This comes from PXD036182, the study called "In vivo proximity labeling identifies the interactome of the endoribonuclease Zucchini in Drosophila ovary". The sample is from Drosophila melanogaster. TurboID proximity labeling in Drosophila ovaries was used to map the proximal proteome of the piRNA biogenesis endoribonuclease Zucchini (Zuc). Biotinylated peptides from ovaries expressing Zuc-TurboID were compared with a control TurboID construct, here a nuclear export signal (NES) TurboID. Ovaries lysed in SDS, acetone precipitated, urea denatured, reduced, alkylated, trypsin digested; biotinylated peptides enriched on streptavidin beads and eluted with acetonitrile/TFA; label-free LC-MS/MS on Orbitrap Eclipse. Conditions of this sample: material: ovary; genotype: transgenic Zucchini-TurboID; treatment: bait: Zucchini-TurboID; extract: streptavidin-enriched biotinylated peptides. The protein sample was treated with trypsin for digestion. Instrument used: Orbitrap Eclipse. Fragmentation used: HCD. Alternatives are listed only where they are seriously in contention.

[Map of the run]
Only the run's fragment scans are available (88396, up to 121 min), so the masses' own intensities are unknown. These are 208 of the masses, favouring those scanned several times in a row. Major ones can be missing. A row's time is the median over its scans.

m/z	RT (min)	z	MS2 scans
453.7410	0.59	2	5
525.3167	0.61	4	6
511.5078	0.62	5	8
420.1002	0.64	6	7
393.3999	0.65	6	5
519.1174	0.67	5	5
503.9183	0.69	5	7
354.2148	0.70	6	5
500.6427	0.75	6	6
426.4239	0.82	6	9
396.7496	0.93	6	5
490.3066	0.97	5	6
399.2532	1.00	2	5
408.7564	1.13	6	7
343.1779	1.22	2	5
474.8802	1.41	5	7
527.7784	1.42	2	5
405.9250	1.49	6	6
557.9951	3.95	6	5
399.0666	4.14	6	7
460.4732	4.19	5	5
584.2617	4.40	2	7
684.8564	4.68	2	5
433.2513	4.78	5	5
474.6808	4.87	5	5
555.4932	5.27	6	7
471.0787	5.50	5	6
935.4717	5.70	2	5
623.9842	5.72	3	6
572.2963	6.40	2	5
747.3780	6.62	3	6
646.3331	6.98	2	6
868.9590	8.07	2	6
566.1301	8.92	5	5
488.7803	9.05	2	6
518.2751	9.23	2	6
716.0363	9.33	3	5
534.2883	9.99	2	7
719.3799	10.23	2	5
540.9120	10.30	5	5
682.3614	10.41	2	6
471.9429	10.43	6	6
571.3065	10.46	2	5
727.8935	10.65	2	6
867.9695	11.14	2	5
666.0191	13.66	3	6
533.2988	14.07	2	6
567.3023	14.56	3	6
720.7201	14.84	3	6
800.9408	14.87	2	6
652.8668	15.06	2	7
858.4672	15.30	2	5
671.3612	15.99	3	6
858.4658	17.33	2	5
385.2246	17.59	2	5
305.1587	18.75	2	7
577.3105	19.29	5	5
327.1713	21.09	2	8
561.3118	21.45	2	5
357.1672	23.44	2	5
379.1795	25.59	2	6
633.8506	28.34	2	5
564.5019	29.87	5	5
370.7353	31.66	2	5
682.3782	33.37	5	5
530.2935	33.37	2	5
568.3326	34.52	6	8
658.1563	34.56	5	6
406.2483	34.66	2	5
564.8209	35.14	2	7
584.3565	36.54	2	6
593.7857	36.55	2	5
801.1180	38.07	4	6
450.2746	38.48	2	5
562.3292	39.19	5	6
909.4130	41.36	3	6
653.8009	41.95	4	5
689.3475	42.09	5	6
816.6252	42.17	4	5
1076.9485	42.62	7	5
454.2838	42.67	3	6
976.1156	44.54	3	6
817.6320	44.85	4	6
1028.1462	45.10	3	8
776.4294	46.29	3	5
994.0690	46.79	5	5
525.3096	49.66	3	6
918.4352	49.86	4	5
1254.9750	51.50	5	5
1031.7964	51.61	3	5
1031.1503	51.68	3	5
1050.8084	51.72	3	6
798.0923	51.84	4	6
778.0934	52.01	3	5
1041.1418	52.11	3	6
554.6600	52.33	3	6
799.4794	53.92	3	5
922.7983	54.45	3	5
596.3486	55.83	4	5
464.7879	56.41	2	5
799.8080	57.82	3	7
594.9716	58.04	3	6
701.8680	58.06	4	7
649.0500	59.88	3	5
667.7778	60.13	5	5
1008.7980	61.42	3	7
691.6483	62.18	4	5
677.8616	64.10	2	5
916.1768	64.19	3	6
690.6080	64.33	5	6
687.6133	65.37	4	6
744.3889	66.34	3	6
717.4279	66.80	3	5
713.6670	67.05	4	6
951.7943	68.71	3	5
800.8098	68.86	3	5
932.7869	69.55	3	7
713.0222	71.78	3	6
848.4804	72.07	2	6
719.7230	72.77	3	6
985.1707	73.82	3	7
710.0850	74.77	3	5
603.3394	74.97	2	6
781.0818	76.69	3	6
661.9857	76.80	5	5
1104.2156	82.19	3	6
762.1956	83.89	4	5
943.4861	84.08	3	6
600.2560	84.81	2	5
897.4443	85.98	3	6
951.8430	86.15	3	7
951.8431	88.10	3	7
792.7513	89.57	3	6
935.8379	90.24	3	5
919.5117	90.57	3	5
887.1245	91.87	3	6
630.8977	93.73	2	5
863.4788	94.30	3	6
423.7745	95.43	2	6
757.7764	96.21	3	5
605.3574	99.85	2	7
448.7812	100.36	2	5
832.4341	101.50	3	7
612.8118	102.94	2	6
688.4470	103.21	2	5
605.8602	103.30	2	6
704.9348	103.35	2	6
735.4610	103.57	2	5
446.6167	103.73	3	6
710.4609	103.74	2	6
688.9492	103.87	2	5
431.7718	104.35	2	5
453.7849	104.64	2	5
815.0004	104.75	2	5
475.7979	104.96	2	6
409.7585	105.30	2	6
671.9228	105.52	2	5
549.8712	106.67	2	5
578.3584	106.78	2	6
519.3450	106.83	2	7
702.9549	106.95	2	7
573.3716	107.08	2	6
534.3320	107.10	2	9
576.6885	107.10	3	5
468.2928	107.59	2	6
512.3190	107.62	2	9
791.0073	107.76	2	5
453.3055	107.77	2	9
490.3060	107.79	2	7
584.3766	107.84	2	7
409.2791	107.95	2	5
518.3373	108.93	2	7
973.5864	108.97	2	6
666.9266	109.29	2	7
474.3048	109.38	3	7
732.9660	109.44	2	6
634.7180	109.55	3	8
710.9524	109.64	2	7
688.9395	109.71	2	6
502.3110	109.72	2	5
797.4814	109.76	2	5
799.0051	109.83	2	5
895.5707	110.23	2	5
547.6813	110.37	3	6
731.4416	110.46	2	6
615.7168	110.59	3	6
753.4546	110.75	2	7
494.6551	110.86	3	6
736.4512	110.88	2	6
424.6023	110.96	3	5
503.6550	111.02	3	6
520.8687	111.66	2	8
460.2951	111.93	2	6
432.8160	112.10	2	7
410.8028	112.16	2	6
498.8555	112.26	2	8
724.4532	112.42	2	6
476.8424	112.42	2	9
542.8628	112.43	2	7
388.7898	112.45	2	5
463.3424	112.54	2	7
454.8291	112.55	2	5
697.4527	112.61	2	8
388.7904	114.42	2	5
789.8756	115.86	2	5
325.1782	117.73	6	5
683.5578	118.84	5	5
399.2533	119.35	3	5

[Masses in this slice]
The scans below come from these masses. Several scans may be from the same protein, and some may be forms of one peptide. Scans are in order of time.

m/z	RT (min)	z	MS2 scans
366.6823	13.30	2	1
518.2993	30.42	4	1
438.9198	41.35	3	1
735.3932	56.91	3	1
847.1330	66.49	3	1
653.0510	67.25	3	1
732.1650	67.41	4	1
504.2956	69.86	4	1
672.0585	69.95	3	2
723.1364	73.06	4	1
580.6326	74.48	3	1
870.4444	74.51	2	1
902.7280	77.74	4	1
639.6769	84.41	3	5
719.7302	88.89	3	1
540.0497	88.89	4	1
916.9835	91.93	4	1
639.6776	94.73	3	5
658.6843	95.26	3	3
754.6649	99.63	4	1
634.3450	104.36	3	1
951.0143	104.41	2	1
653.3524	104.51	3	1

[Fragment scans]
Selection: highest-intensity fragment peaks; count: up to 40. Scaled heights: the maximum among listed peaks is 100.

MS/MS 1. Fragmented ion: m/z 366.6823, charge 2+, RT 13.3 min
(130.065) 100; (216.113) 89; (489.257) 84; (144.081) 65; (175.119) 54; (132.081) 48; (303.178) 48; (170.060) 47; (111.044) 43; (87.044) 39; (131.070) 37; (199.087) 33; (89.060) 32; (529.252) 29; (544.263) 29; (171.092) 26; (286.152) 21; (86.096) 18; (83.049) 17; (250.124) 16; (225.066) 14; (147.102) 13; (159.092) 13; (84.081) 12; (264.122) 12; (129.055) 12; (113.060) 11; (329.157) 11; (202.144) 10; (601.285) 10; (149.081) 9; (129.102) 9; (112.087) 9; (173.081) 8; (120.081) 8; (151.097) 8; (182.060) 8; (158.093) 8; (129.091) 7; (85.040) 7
Explained peaks: none made
ID: unassigned

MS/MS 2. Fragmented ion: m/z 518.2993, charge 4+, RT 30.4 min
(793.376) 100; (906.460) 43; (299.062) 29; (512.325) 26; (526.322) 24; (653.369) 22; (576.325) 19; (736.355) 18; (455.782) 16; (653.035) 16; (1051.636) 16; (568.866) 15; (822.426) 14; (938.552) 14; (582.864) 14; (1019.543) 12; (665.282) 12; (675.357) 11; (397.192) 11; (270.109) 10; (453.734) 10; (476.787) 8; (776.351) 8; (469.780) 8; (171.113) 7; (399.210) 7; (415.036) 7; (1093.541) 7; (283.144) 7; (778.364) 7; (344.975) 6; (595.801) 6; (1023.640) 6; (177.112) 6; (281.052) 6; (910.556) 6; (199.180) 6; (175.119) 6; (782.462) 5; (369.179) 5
Explained peaks: 576.325 is y_4, 736.355 is y_5, 793.376 is y_6, 397.192 is y_6++, 906.460 is y_7, 453.734 is y_7++, 1019.543 is y_8, 653.035 is y_17+++, 171.113 is b_2, 476.787 is b_9++, 1051.636 is b_10, 526.322 is b_10++, 582.864 is b_11++, 776.351 is y_6-NH3, 1023.640 is a_10, 653.369 is y_17+++ isotope
ID: IGNQKRVVGVLLGC[Carbamidomethyl]WRSK [0.90]

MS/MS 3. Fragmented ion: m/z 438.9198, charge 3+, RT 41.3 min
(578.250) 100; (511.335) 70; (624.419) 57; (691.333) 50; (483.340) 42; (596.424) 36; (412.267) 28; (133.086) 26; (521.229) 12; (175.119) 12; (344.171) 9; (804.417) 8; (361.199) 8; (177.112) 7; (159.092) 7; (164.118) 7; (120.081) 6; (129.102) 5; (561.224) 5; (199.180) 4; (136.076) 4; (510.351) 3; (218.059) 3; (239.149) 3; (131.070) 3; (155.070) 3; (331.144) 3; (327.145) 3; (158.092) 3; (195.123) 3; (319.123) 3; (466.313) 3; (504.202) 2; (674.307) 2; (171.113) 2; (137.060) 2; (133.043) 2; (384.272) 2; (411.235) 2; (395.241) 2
Explained peaks: 175.119 is y_1, 361.199 is y_2, 521.229 is y_3, 578.250 is y_4, 691.333 is y_5, 804.417 is y_6, 412.267 is b_4, 511.335 is b_5, 624.419 is b_6, 158.092 is y_1-NH3, 344.171 is y_2-NH3, 504.202 is y_3-NH3, 561.224 is y_4-NH3, 674.307 is y_5-NH3, 239.149 is b_2-NH3, 120.081 is b_2-NH3++, 395.241 is b_4-NH3, 384.272 is a_4, 483.340 is a_5, 596.424 is a_6, 171.113 is internal-LG, 218.059 is internal-GC[Carbamidomethyl], 331.144 is internal-LGC[Carbamidomethyl], 133.043 is immonium C(cam), 159.092 is immonium W
ID: RVVGVLLGC[Carbamidomethyl]WR [0.99]

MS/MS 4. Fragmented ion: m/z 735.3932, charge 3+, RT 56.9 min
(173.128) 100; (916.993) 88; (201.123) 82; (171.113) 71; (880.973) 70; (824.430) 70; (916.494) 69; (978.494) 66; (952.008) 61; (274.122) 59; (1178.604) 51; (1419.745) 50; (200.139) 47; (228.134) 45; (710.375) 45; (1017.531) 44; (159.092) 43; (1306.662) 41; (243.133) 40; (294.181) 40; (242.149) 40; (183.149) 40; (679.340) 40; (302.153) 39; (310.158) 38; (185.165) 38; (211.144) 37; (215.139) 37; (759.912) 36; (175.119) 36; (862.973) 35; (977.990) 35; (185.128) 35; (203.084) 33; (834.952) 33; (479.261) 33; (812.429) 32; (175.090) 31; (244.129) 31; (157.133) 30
Explained peaks: 294.181 is y_2, 479.261 is y_4, 679.340 is y_6, 1178.604 is y_10, 1306.662 is y_11, 1419.745 is y_12, 710.375 is y_12++, 759.912 is y_13++, 824.430 is y_14++, 880.973 is y_15++, 916.494 is y_16++, 952.008 is y_17++, 1017.531 is y_18++, 171.113 is b_2, 302.153 is b_3, 157.133 is internal-AL-CO, 175.090 is internal-AM-CO, 185.128 is internal-AL, 203.084 is internal-AM, 215.139 is internal-LE-CO, 242.149 is internal-LQ, 243.133 is internal-LE, 274.122 is internal-AMA, 916.993 is y_16++ isotope
ID: VAMAALEVLQEEKLAENAFK [0.99]

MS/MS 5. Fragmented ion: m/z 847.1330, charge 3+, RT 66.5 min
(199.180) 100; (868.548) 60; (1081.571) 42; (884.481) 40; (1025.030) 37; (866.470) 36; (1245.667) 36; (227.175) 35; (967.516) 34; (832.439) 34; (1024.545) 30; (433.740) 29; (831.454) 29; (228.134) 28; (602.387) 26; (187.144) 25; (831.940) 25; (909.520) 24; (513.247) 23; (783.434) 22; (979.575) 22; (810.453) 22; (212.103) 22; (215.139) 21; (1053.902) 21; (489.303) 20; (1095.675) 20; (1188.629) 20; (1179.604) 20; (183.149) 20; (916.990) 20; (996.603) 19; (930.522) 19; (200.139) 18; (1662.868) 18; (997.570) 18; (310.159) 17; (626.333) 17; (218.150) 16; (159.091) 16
Explained peaks: 868.548 is y_8, 996.603 is y_9, 1095.675 is y_10, 513.247 is b_3, 626.333 is b_4, 810.453 is b_6, 909.520 is b_7, 1024.545 is b_8, 979.575 is y_9-NH3, 1188.629 is b_20-NH3++
ID: TGK[Biotin]LLAVDYEQVQPDILILGK [0.35]

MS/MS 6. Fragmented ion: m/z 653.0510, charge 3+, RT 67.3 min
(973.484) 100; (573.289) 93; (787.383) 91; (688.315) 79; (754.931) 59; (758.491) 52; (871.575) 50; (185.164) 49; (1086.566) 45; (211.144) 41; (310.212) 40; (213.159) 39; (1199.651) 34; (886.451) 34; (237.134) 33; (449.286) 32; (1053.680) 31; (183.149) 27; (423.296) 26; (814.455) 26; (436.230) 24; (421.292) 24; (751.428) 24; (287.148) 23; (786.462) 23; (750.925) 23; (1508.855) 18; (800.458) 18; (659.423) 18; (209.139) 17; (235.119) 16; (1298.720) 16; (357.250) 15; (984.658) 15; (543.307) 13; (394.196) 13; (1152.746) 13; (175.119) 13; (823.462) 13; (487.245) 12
Explained peaks: 175.119 is y_1, 436.230 is y_3, 573.289 is y_4, 287.148 is y_4++, 688.315 is y_5, 787.383 is y_6, 394.196 is y_6++, 886.451 is y_7, 973.484 is y_8, 487.245 is y_8++, 1086.566 is y_9, 1199.651 is y_10, 1298.720 is y_11, 1508.855 is y_13, 754.931 is y_13++, 823.462 is y_14++, 213.159 is b_2, 449.286 is b_4, 659.423 is b_6, 758.491 is b_7, 871.575 is b_8, 984.658 is b_9, 814.455 is y_14-H2O++, 1053.680 is b_10-H2O, 1152.746 is b_11-H2O, 185.164 is a_2, 421.292 is a_4, 183.149 is internal-PL-CO, 209.139 is internal-VH-CO, 211.144 is internal-PL, 235.119 is internal-HP, 237.134 is internal-VH, 310.212 is internal-PLV, 423.296 is internal-PLVL
ID: VIVHPLVLLSVVDHFNR [0.99]

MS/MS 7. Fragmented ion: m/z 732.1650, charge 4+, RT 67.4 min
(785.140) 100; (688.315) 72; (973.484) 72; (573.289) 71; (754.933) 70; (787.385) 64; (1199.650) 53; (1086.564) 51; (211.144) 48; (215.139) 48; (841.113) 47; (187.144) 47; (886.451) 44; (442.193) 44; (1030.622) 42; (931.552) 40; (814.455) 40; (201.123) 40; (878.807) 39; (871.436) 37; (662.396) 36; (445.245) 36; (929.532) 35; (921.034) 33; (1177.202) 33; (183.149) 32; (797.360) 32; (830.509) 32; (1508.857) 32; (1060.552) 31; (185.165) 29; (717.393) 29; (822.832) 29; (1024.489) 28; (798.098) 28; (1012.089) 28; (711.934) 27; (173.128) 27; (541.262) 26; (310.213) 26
Relative to scan 6, this peptide measures about 968.50 Da heavier. Shared peaks include scan 6's y_5, y_6, y_7, y_8, y_9, y_10, y_13 and y_13++.
Explained peaks: 573.289 is y_4, 688.315 is y_5, 787.385 is y_6, 886.451 is y_7, 973.484 is y_8, 1086.564 is y_9, 1199.650 is y_10, 1508.857 is y_13, 754.933 is y_13++, 929.532 is y_16++, 442.193 is b_4, 541.262 is b_5, 814.455 is b_15++, 1012.089 is b_19-NH3++, 173.128 is internal-LS-CO, 183.149 is internal-PL-CO, 201.123 is internal-LS, 211.144 is internal-PL, 310.213 is internal-PLV
ID: PSQEVSVNKVIVHPLVLLSVVDHFNR [0.90]

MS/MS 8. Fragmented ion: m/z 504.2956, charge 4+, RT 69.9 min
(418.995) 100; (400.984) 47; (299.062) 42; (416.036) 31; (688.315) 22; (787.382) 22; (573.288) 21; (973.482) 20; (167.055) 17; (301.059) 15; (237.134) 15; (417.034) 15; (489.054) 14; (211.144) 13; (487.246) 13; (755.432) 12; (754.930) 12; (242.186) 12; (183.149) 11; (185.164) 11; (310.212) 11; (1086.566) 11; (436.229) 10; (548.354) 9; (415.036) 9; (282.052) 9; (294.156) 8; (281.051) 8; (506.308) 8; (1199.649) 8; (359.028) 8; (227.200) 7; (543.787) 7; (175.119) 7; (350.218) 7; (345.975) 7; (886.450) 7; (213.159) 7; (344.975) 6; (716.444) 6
Relative to scan 6, this peptide measures about 57.02 Da heavier. Shared peaks include scan 6's y_5, y_6, y_7, y_8, y_8++, y_9, y_10 and y_13++. Shifted by that mass: that scan's b_4 to 506.308, b_6 to 716.444.
Explained peaks: 175.119 is y_1, 436.229 is y_3, 573.288 is y_4, 688.315 is y_5, 787.382 is y_6, 886.450 is y_7, 973.482 is y_8, 487.246 is y_8++, 1086.566 is y_9, 543.787 is y_9++, 1199.649 is y_10, 754.930 is y_13++, 213.159 is b_2, 506.308 is b_4, 716.444 is b_6, 185.164 is a_2, 310.212 is internal-PLV, 755.432 is y_13++ isotope
ID: VIVH[Carbamidomethyl]PLVLLSVVDHFNR [0.50]; [Carbamidomethyl]-VIVHPLVLLSVVDHFNR [0.20]

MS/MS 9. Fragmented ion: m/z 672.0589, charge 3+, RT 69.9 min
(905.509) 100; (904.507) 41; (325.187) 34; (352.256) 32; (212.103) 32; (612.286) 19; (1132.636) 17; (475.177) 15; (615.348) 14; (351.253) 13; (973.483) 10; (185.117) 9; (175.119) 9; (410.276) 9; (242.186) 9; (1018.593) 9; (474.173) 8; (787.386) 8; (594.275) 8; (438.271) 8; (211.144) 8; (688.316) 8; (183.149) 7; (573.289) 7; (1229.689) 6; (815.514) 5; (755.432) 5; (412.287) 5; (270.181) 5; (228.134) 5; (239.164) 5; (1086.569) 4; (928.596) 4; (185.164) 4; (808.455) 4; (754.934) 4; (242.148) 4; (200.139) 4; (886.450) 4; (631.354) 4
Compared with scan 6, this peptide measures about 57.02 Da heavier. Shared peaks include that scan's y_1, y_4, y_5, y_6, y_7, y_8, y_9 and y_13++. Shifted by that mass: scan 6's b_2 to 270.181, b_7 to 815.514, b_8 to 928.596.
Explained peaks: 175.119 is y_1, 573.289 is y_4, 688.316 is y_5, 787.386 is y_6, 886.450 is y_7, 973.483 is y_8, 1086.569 is y_9, 754.934 is y_13++, 270.181 is b_2, 815.514 is b_7, 928.596 is b_8, 242.186 is a_2, 755.432 is y_13++ isotope
ID: [Carbamidomethyl]-VIVHPLVLLSVVDHFNR [0.65]

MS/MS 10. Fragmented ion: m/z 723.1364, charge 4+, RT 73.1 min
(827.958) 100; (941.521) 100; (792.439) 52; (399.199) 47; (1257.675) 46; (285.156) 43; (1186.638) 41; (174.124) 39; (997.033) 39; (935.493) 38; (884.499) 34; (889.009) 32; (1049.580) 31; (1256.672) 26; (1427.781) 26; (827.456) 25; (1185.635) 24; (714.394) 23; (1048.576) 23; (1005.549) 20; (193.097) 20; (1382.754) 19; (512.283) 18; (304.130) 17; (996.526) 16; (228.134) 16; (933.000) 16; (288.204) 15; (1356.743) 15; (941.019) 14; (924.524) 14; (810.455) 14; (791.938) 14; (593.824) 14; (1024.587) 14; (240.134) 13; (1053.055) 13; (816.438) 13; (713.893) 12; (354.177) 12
Explained peaks: 288.204 is y_2, 996.526 is y_17++, 1053.055 is y_18++
ID: VAMAALEVLQEEKLAENAFKMGDLLR [0.60]

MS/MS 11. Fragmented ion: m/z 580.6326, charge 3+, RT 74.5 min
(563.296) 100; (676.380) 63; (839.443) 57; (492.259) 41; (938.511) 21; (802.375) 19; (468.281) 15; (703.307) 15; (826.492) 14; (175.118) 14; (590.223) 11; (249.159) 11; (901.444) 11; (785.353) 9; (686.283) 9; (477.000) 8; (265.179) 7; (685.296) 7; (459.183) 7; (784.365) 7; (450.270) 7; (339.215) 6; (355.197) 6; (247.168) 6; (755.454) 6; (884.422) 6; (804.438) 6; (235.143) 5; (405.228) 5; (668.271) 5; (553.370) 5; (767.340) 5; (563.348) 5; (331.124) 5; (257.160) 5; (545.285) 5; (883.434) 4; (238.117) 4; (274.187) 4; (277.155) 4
Explained peaks: 175.118 is y_1, 274.187 is y_2, 405.228 is y_3, 492.259 is y_4, 563.296 is y_5, 676.380 is y_6, 839.443 is y_7, 938.511 is y_8, 331.124 is b_3, 459.183 is b_4, 590.223 is b_5, 703.307 is b_6, 802.375 is b_7, 901.444 is b_8, 257.160 is y_2-NH3, 238.117 is y_4-NH3++, 545.285 is y_5-H2O, 685.296 is b_6-H2O, 686.283 is b_6-NH3, 784.365 is b_7-H2O, 785.353 is b_7-NH3, 883.434 is b_8-H2O, 884.422 is b_8-NH3, 249.159 is internal-YL-CO, 277.155 is internal-YL
ID: TNDQMLVVYLASMVR [0.99]

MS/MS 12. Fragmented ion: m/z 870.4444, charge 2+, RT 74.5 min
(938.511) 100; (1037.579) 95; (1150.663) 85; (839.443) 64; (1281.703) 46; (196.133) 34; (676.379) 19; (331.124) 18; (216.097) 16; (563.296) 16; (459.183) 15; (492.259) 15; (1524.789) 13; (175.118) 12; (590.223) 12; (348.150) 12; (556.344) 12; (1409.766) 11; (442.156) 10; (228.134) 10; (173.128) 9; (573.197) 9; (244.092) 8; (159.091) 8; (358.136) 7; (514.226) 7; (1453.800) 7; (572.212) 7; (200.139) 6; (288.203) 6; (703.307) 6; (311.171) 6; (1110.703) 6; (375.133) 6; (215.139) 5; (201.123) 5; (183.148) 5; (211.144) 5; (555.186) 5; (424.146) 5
Same neutral mass as scan 11, at another charge and at about the same time. The peaks in common include scan 11's b_5, b_6, y_1, y_4, y_5, y_6, y_7 and y_8.
Explained peaks: 175.118 is y_1, 492.259 is y_4, 563.296 is y_5, 676.379 is y_6, 839.443 is y_7, 938.511 is y_8, 1037.579 is y_9, 1150.663 is y_10, 1281.703 is y_11, 1409.766 is y_12, 1524.789 is y_13, 216.097 is b_2, 331.124 is b_3, 459.183 is b_4, 590.223 is b_5, 703.307 is b_6, 442.156 is b_4-NH3, 572.212 is b_5-H2O, 573.197 is b_5-NH3, 244.092 is internal-DQ, 358.136 is internal-NDQ, 375.133 is internal-DQM
ID: TNDQMLVVYLASMVR [0.99]

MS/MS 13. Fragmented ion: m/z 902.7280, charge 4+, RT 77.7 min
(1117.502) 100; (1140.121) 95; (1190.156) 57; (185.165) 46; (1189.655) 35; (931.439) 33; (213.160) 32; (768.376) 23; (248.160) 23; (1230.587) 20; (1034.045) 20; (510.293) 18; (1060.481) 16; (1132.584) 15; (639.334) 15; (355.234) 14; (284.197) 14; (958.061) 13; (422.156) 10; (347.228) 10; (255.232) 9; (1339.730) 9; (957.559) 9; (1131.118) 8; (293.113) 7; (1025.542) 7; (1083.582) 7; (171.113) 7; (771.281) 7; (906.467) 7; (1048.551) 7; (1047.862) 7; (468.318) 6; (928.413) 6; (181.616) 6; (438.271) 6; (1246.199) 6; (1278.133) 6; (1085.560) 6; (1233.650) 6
Explained peaks: 248.160 is y_2, 347.228 is y_3, 510.293 is y_4, 639.334 is y_5, 768.376 is y_6, 931.439 is y_7, 1060.481 is y_8, 1117.502 is y_9, 1230.587 is y_10, 1132.584 is y_31+++, 213.160 is b_2, 284.197 is b_3, 355.234 is b_4, 468.318 is b_5, 957.559 is b_19++, 1140.121 is b_22++, 1189.655 is b_23++, 1246.199 is b_24++, 1131.118 is b_22-H2O++, 185.165 is a_2, 171.113 is internal-VA, 293.113 is internal-EY, 422.156 is internal-EYE, 958.061 is b_19++ isotope, 1190.156 is b_23++ isotope
ID: IVAALTAQASKLALTSRAFYSDVLGEYEEYVTK [0.90]

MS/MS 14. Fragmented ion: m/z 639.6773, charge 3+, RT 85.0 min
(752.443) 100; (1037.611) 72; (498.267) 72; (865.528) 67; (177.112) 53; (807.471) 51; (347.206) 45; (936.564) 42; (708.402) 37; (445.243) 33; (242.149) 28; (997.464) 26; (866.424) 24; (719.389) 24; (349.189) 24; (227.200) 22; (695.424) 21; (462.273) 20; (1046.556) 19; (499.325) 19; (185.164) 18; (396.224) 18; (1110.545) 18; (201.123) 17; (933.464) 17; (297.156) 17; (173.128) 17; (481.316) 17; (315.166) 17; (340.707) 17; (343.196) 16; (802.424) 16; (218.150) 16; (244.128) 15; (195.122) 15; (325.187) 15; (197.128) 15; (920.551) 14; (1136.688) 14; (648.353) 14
Explained peaks: 218.150 is y_2, 349.189 is y_3, 462.273 is y_4, 648.353 is y_5, 719.389 is y_6, 866.424 is y_7, 997.464 is y_8, 1110.545 is y_9, 498.267 is b_5, 708.402 is b_7, 807.471 is b_8, 920.551 is b_9, 201.123 is y_2-NH3, 445.243 is y_4-NH3, 802.424 is y_7-CH4SO, 933.464 is y_8-CH4SO, 1046.556 is y_9-CH4SO, 325.187 is internal-NPL
ID: KPTGNPLVLMM[Oxidation]AWLMAK [0.95]

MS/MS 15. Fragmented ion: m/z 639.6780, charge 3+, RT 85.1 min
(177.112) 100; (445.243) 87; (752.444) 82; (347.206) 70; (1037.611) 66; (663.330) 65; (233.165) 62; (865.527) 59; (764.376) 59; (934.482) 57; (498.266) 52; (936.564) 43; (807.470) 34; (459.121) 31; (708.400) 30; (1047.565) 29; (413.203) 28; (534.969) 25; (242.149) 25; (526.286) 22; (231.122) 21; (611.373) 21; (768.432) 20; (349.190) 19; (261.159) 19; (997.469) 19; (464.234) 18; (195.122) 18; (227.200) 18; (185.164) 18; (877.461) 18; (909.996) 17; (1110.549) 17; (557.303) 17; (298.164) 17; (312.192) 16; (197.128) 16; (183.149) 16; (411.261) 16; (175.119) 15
Explained peaks: 349.190 is y_3, 997.469 is y_8, 1110.549 is y_9, 498.266 is b_5, 298.164 is b_6++, 708.400 is b_7, 807.470 is b_8, 445.243 is y_4-NH3
ID: KPTGNPLVLM[Oxidation]MAWLMAK [0.45]; KPTGNPLVLMM[Oxidation]AWLMAK [0.40]
Looks chimeric with: FIPTIVSILGLTGAASTEK, 3+, precursor 640.04. Ions: 261.159 is b_2, 464.234 is y_4, 663.330 is y_7, 764.376 is y_8, 877.461 is y_9, 934.482 is y_10, 1047.565 is y_11

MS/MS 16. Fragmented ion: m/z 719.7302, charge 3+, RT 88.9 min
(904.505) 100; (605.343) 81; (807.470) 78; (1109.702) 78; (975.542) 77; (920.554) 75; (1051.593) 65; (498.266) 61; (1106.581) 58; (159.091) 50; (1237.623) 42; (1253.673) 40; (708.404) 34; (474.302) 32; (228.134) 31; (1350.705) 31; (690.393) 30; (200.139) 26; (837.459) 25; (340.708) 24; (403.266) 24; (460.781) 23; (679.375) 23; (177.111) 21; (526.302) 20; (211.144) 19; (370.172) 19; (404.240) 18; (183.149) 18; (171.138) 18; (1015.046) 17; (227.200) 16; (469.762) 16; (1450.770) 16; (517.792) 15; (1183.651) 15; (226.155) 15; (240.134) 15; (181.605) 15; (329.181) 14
Against scan 14, the neutral mass is about 240.16 Da heavier. Recurring here: scan 14's b_5, b_7, b_8 and b_9. Moved by the same mass: scan 14's y_7 to 1106.581 (y_9 here), y_8 to 1237.623 (y_10 here), y_9 to 1350.705 (y_11 here).
Explained peaks: 403.266 is y_3, 474.302 is y_4, 605.343 is y_5, 904.505 is y_7, 975.542 is y_8, 1106.581 is y_9, 1237.623 is y_10, 1350.705 is y_11, 1015.046 is y_18++, 226.155 is b_2, 498.266 is b_5, 708.404 is b_7, 807.470 is b_8, 404.240 is b_8++, 920.554 is b_9, 460.781 is b_9++, 1051.593 is b_10, 526.302 is b_10++, 1253.673 is b_12, 690.393 is b_7-H2O, 517.792 is b_10-NH3++, 183.149 is internal-PL-CO, 200.139 is internal-AK, 211.144 is internal-PL, 370.172 is internal-PTGN, 159.091 is immonium W
ID: KPTGNPLVLMMAWLMAKQK [0.99]

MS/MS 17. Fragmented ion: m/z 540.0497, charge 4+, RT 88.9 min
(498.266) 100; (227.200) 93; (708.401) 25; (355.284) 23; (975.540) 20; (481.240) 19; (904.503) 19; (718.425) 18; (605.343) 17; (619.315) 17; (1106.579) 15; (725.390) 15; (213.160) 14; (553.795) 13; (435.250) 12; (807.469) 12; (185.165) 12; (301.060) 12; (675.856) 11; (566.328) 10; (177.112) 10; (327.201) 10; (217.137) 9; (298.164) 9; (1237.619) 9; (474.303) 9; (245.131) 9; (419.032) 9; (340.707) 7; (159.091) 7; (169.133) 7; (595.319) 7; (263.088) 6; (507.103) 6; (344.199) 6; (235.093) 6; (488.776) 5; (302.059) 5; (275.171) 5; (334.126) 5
The same neutral mass as scan 16, in a different charge state and at about the same time. The peaks in common include scan 16's b_7, b_8, y_4, y_5, y_7, y_8, y_9 and y_10.
Explained peaks: 275.171 is y_2, 474.303 is y_4, 605.343 is y_5, 718.425 is y_6, 904.503 is y_7, 975.540 is y_8, 1106.579 is y_9, 553.795 is y_9++, 1237.619 is y_10, 619.315 is y_10++, 675.856 is y_11++, 725.390 is y_12++, 327.201 is b_3, 498.266 is b_5, 595.319 is b_6, 298.164 is b_6++, 708.401 is b_7, 807.469 is b_8, 481.240 is b_5-NH3, 185.165 is internal-LV-CO, 213.160 is internal-LV, 217.137 is internal-LM-CO, 235.093 is internal-MM-CO, 245.131 is internal-LM, 263.088 is internal-MM, 334.126 is internal-MMA, 344.199 is internal-VLM, 159.091 is immonium W
ID: KPTGNPLVLMMAWLMAKQK [0.99]

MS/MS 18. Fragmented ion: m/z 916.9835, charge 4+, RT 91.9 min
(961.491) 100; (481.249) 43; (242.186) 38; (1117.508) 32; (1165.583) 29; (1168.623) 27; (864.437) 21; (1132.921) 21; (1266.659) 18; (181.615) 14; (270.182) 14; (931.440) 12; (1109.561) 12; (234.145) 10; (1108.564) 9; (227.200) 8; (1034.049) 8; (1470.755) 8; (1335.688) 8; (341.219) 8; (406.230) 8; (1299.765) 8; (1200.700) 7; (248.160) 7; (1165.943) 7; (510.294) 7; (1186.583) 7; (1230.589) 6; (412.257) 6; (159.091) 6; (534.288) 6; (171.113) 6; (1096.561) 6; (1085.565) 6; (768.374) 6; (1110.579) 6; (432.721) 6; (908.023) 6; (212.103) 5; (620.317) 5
Explained peaks: 248.160 is y_2, 510.294 is y_4, 768.374 is y_6, 931.440 is y_7, 1117.508 is y_9, 1230.589 is y_10, 1165.583 is y_32+++, 171.113 is b_1, 270.182 is b_2, 341.219 is b_3, 412.257 is b_4, 1168.623 is b_22++, 242.186 is a_2
ID: [Carbamidomethyl]-IVAALTAQASKLALTSRAFYSDVLGEYEEYVTK [0.40]

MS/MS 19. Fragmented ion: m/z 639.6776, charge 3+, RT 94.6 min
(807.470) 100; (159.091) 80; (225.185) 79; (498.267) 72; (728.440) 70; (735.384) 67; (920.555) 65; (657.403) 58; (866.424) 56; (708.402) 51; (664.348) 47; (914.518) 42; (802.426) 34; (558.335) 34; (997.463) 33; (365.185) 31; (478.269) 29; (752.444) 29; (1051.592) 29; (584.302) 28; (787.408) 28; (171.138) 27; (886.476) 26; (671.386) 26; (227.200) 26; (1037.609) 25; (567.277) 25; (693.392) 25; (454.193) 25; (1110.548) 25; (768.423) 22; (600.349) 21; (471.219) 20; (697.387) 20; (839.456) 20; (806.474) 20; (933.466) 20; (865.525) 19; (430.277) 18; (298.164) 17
Same precursor as scan 14, but 10 min later. A modification may sit on another residue here, which would move the fragments between the two sites. Recurring here: that scan's b_5, b_7, b_8, b_9, y_7, y_8 and y_9.
Explained peaks: 365.185 is y_3, 478.269 is y_4, 664.348 is y_5, 735.384 is y_6, 866.424 is y_7, 997.463 is y_8, 1110.548 is y_9, 498.267 is b_5, 298.164 is b_6++, 708.402 is b_7, 807.470 is b_8, 920.555 is b_9, 1051.592 is b_10, 600.349 is y_5-CH4SO, 671.386 is y_6-CH4SO, 802.426 is y_7-CH4SO, 933.466 is y_8-CH4SO, 159.091 is immonium W
ID: KPTGNPLVLMMAWLM[Oxidation]AK [0.99]

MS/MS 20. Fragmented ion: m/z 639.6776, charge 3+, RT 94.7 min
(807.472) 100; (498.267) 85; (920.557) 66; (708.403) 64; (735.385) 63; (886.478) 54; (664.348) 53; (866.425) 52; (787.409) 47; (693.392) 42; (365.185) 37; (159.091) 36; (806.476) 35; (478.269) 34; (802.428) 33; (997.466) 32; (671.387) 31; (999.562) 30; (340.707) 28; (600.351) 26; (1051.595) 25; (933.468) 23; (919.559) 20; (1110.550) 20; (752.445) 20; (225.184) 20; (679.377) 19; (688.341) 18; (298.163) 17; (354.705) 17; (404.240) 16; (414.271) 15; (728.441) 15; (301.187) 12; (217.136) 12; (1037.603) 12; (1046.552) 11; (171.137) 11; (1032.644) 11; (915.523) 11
Same precursor as scan 19 and at about the same time. Shared peaks include scan 19's b_10, y_3, y_4, y_5, y_6, y_7, y_8 and y_9.
Explained peaks: 365.185 is y_3, 478.269 is y_4, 664.348 is y_5, 735.385 is y_6, 866.425 is y_7, 997.466 is y_8, 1110.550 is y_9, 498.267 is b_5, 298.163 is b_6++, 708.403 is b_7, 354.705 is b_7++, 807.472 is b_8, 404.240 is b_8++, 920.557 is b_9, 1051.595 is b_10, 301.187 is y_3-CH4SO, 414.271 is y_4-CH4SO, 600.351 is y_5-CH4SO, 671.387 is y_6-CH4SO, 802.428 is y_7-CH4SO, 933.468 is y_8-CH4SO, 1046.552 is y_9-CH4SO, 159.091 is immonium W
ID: KPTGNPLVLMMAWLM[Oxidation]AK [0.99]

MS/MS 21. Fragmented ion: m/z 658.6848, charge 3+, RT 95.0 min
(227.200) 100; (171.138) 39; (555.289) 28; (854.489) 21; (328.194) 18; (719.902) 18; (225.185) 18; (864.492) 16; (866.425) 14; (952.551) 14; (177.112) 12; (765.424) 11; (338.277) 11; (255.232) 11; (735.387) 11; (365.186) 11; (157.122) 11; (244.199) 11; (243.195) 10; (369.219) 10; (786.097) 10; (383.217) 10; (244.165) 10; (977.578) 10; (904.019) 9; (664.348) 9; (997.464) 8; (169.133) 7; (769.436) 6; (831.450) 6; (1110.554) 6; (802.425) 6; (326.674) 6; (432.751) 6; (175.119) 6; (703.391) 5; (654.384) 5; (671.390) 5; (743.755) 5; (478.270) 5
Compared with scan 19, the neutral mass is about 57.02 Da heavier. The peaks in common include that scan's y_3, y_4, y_5, y_6, y_7, y_8 and y_9. Shifted by that mass, divided by the ion's charge: scan 19's b_5 to 555.289, b_6++ to 326.674, b_7 to 765.424, b_8 to 864.492, b_9 to 977.578.
Explained peaks: 365.186 is y_3, 478.270 is y_4, 664.348 is y_5, 735.387 is y_6, 866.425 is y_7, 997.464 is y_8, 1110.554 is y_9, 555.289 is b_5, 326.674 is b_6++, 765.424 is b_7, 383.217 is b_7++, 864.492 is b_8, 432.751 is b_8++, 977.578 is b_9, 671.390 is y_6-CH4SO, 802.425 is y_7-CH4SO
ID: [Carbamidomethyl]-KPTGNPLVLMMAWLM[Oxidation]AK [0.50]; K[Carbamidomethyl]PTGNPLVLMMAWLM[Oxidation]AK [0.15]

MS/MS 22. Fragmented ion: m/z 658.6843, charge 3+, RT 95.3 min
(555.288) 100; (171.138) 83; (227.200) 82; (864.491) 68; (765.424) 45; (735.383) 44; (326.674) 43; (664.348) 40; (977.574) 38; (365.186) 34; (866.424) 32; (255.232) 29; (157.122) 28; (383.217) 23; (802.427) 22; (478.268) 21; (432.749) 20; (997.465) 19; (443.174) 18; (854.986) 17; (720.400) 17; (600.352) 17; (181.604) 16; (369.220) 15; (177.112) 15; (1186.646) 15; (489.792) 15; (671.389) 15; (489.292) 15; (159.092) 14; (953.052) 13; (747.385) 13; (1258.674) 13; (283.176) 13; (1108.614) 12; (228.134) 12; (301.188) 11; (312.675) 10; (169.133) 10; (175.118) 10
Explained peaks: 365.186 is y_3, 478.268 is y_4, 664.348 is y_5, 735.383 is y_6, 866.424 is y_7, 997.465 is y_8, 283.176 is b_2, 555.288 is b_5, 326.674 is b_6++, 765.424 is b_7, 383.217 is b_7++, 864.491 is b_8, 432.749 is b_8++, 977.574 is b_9, 489.292 is b_9++, 1108.614 is b_10, 301.188 is y_3-CH4SO, 600.352 is y_5-CH4SO, 671.389 is y_6-CH4SO, 802.427 is y_7-CH4SO, 159.092 is immonium W, 489.792 is b_9++ isotope
ID: [Carbamidomethyl]-KPTGNPLVLMMAWLM[Oxidation]AK [0.35]; K[Carbamidomethyl]PTGNPLVLMMAWLM[Oxidation]AK [0.30]

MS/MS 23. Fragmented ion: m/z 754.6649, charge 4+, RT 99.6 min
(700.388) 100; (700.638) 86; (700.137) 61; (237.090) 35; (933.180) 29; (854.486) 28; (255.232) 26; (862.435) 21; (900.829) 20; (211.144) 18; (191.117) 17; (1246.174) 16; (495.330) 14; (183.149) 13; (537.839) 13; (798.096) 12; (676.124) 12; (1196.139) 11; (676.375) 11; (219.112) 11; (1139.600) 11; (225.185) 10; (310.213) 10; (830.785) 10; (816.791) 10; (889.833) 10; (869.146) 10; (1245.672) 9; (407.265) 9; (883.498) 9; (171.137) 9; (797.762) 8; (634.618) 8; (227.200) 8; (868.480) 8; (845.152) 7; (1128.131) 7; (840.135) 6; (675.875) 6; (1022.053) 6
Explained peaks: 237.090 is y_2, 537.839 is y_9++, 1139.600 is y_19++, 1196.139 is y_20++, 797.762 is y_20+++, 1245.672 is y_21++, 830.785 is y_21+++, 868.480 is y_22+++, 900.829 is y_23+++, 675.875 is y_23++++, 933.180 is y_24+++, 700.137 is y_24++++, 219.112 is b_2, 191.117 is a_2, 310.213 is internal-PLV, 407.265 is internal-PPLV, 676.124 is y_23++++ isotope, 676.375 is y_23++++ 2nd isotope, 700.388 is y_24++++ isotope, 700.638 is y_24++++ 2nd isotope, 798.096 is y_20+++ isotope, 1246.174 is y_21++ isotope
ID: FAPPLVINETQMRESIDIIRKTILSM [0.90]

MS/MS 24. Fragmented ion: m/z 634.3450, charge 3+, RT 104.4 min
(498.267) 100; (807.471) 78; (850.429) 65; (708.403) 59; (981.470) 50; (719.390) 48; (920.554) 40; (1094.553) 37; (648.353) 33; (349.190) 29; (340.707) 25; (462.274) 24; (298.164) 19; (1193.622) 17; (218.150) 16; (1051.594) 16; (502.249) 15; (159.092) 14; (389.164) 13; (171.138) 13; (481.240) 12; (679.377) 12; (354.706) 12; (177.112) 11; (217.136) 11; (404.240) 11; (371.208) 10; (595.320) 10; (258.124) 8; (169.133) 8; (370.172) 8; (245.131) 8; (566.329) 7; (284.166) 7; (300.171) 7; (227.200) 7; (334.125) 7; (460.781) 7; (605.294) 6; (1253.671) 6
Relative to scan 14, this peptide measures about 16.00 Da lighter. Shared peaks include that scan's b_7, b_8, b_9, y_2, y_3, y_4, y_5 and y_6. Moved by the same mass: scan 14's y_7 to 850.429, y_8 to 981.470, y_9 to 1094.553.
Explained peaks: 218.150 is y_2, 349.190 is y_3, 462.274 is y_4, 648.353 is y_5, 719.390 is y_6, 850.429 is y_7, 981.470 is y_8, 1094.553 is y_9, 1193.622 is y_10, 498.267 is b_5, 595.320 is b_6, 298.164 is b_6++, 708.403 is b_7, 354.706 is b_7++, 807.471 is b_8, 404.240 is b_8++, 920.554 is b_9, 460.781 is b_9++, 1051.594 is b_10, 1253.671 is b_12, 481.240 is b_5-NH3, 217.136 is internal-LM-CO, 245.131 is internal-LM, 258.124 is internal-AW, 300.171 is internal-WL, 334.125 is internal-MMA, 370.172 is internal-PTGN, 371.208 is internal-AWL, 389.164 is internal-MAW, 502.249 is internal-MAWL, 159.092 is immonium W
ID: KPTGNPLVLMMAWLMAK [0.99]

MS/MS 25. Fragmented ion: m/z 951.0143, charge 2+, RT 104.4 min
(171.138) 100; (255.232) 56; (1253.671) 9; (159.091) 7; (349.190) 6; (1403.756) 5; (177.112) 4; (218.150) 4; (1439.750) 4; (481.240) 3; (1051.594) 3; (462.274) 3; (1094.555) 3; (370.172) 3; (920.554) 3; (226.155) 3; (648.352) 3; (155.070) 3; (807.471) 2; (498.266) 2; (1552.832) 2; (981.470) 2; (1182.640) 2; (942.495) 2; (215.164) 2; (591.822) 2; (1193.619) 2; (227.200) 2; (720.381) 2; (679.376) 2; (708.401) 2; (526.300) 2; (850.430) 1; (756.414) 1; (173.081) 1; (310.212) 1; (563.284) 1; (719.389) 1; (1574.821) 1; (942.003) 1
The same neutral mass as scan 24, at another charge and at about the same time. The peaks in common include that scan's y_3, y_4, y_5, y_6, y_7, y_8, y_9 and y_10.
Explained peaks: 218.150 is y_2, 349.190 is y_3, 462.274 is y_4, 648.352 is y_5, 719.389 is y_6, 850.430 is y_7, 981.470 is y_8, 1094.555 is y_9, 1193.619 is y_10, 1403.756 is y_12, 1574.821 is y_14, 226.155 is b_2, 498.266 is b_5, 708.401 is b_7, 807.471 is b_8, 920.554 is b_9, 1051.594 is b_10, 526.300 is b_10++, 1182.640 is b_11, 591.822 is b_11++, 1253.671 is b_12, 1439.750 is b_13, 720.381 is b_13++, 1552.832 is b_14, 481.240 is b_5-NH3, 942.003 is parent-H2O++, 942.495 is parent-NH3++, 310.212 is internal-PLV, 370.172 is internal-PTGN, 159.091 is immonium W
ID: KPTGNPLVLMMAWLMAK [0.99]

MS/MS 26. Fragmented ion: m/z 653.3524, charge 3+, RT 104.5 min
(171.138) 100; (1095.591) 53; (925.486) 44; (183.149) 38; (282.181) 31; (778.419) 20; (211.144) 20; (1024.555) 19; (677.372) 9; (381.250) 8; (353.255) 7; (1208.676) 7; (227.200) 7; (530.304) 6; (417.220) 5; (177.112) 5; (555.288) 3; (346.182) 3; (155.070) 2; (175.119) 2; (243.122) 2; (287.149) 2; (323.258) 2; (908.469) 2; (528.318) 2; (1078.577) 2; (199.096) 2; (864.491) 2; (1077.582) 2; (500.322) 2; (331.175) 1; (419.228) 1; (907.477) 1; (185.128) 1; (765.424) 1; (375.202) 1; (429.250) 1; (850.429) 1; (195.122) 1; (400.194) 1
Explained peaks: 850.429 is y_7, 555.288 is b_5, 765.424 is b_7, 864.491 is b_8
ID: [Carbamidomethyl]-KPTGNPLVLMMAWLMAK [0.35]

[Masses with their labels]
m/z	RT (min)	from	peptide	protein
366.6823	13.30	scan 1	unlabelled	-
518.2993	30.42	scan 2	IGNQKRVVGVLLGC[Carbamidomethyl]WRSK	Rpn8
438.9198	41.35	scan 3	RVVGVLLGC[Carbamidomethyl]WR	Rpn8
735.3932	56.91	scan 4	VAMAALEVLQEEKLAENAFK	Oat
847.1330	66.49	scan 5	TGK[Biotin]LLAVDYEQVQPDILILGK (only a guess)	Oat, if the peptide is right
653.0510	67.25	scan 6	VIVHPLVLLSVVDHFNR	Rpn8
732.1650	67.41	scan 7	PSQEVSVNKVIVHPLVLLSVVDHFNR	Rpn8
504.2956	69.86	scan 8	VIVH[Carbamidomethyl]PLVLLSVVDHFNR (uncertain)	Rpn8, if the peptide is right
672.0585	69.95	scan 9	[Carbamidomethyl]-VIVHPLVLLSVVDHFNR (uncertain)	Rpn8, if the peptide is right
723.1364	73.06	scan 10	VAMAALEVLQEEKLAENAFKMGDLLR (uncertain)	Oat, if the peptide is right
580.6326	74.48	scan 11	TNDQMLVVYLASMVR	Rpn8
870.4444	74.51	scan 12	TNDQMLVVYLASMVR	Rpn8
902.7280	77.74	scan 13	IVAALTAQASKLALTSRAFYSDVLGEYEEYVTK	Oat
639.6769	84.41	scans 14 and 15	KPTGNPLVLMM[Oxidation]AWLMAK	LD15586p (Q7K274)
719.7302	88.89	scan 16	KPTGNPLVLMMAWLMAKQK	LD15586p (Q7K274)
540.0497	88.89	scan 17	KPTGNPLVLMMAWLMAKQK	LD15586p (Q7K274)
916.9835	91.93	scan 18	[Carbamidomethyl]-IVAALTAQASKLALTSRAFYSDVLGEYEEYVTK (only a guess)	Oat, if the peptide is right
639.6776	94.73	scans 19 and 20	KPTGNPLVLMMAWLM[Oxidation]AK	LD15586p (Q7K274)
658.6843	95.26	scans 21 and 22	[Carbamidomethyl]-KPTGNPLVLMMAWLM[Oxidation]AK (uncertain)	LD15586p (Q7K274), if the peptide is right
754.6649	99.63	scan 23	FAPPLVINETQMRESIDIIRKTILSM	Oat
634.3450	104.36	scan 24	KPTGNPLVLMMAWLMAK	LD15586p (Q7K274)
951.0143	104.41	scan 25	KPTGNPLVLMMAWLMAK	LD15586p (Q7K274)
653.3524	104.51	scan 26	[Carbamidomethyl]-KPTGNPLVLMMAWLMAK (only a guess)	LD15586p (Q7K274), if the peptide is right

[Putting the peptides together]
- Scans 2, 3, 6, 7, 11 and 12: 5 peptides of 26S proteasome non-ATPase regulatory subunit 7 (Rpn8, P26270). These scans cover residues 2-27, 31-48 and 256-270 of its 338 residues. Scans 8 and 9 may belong here too.
- Scans 4, 13 and 23: 3 peptides of Ornithine aminotransferase, mitochondrial (Oat, Q9VW26). These scans cover residues 91-123, 326-345 and 406-431 of its 431 residues. Scans 5, 10 and 18 may belong here too.
- Scans 14, 15, 16, 17, 19, 20, 24 and 25: 2 peptides of LD15586p (l(2)k09913, Q7K274). These scans cover residues 141-159 of its 389 residues. Scans 21, 22 and 26 may belong here too.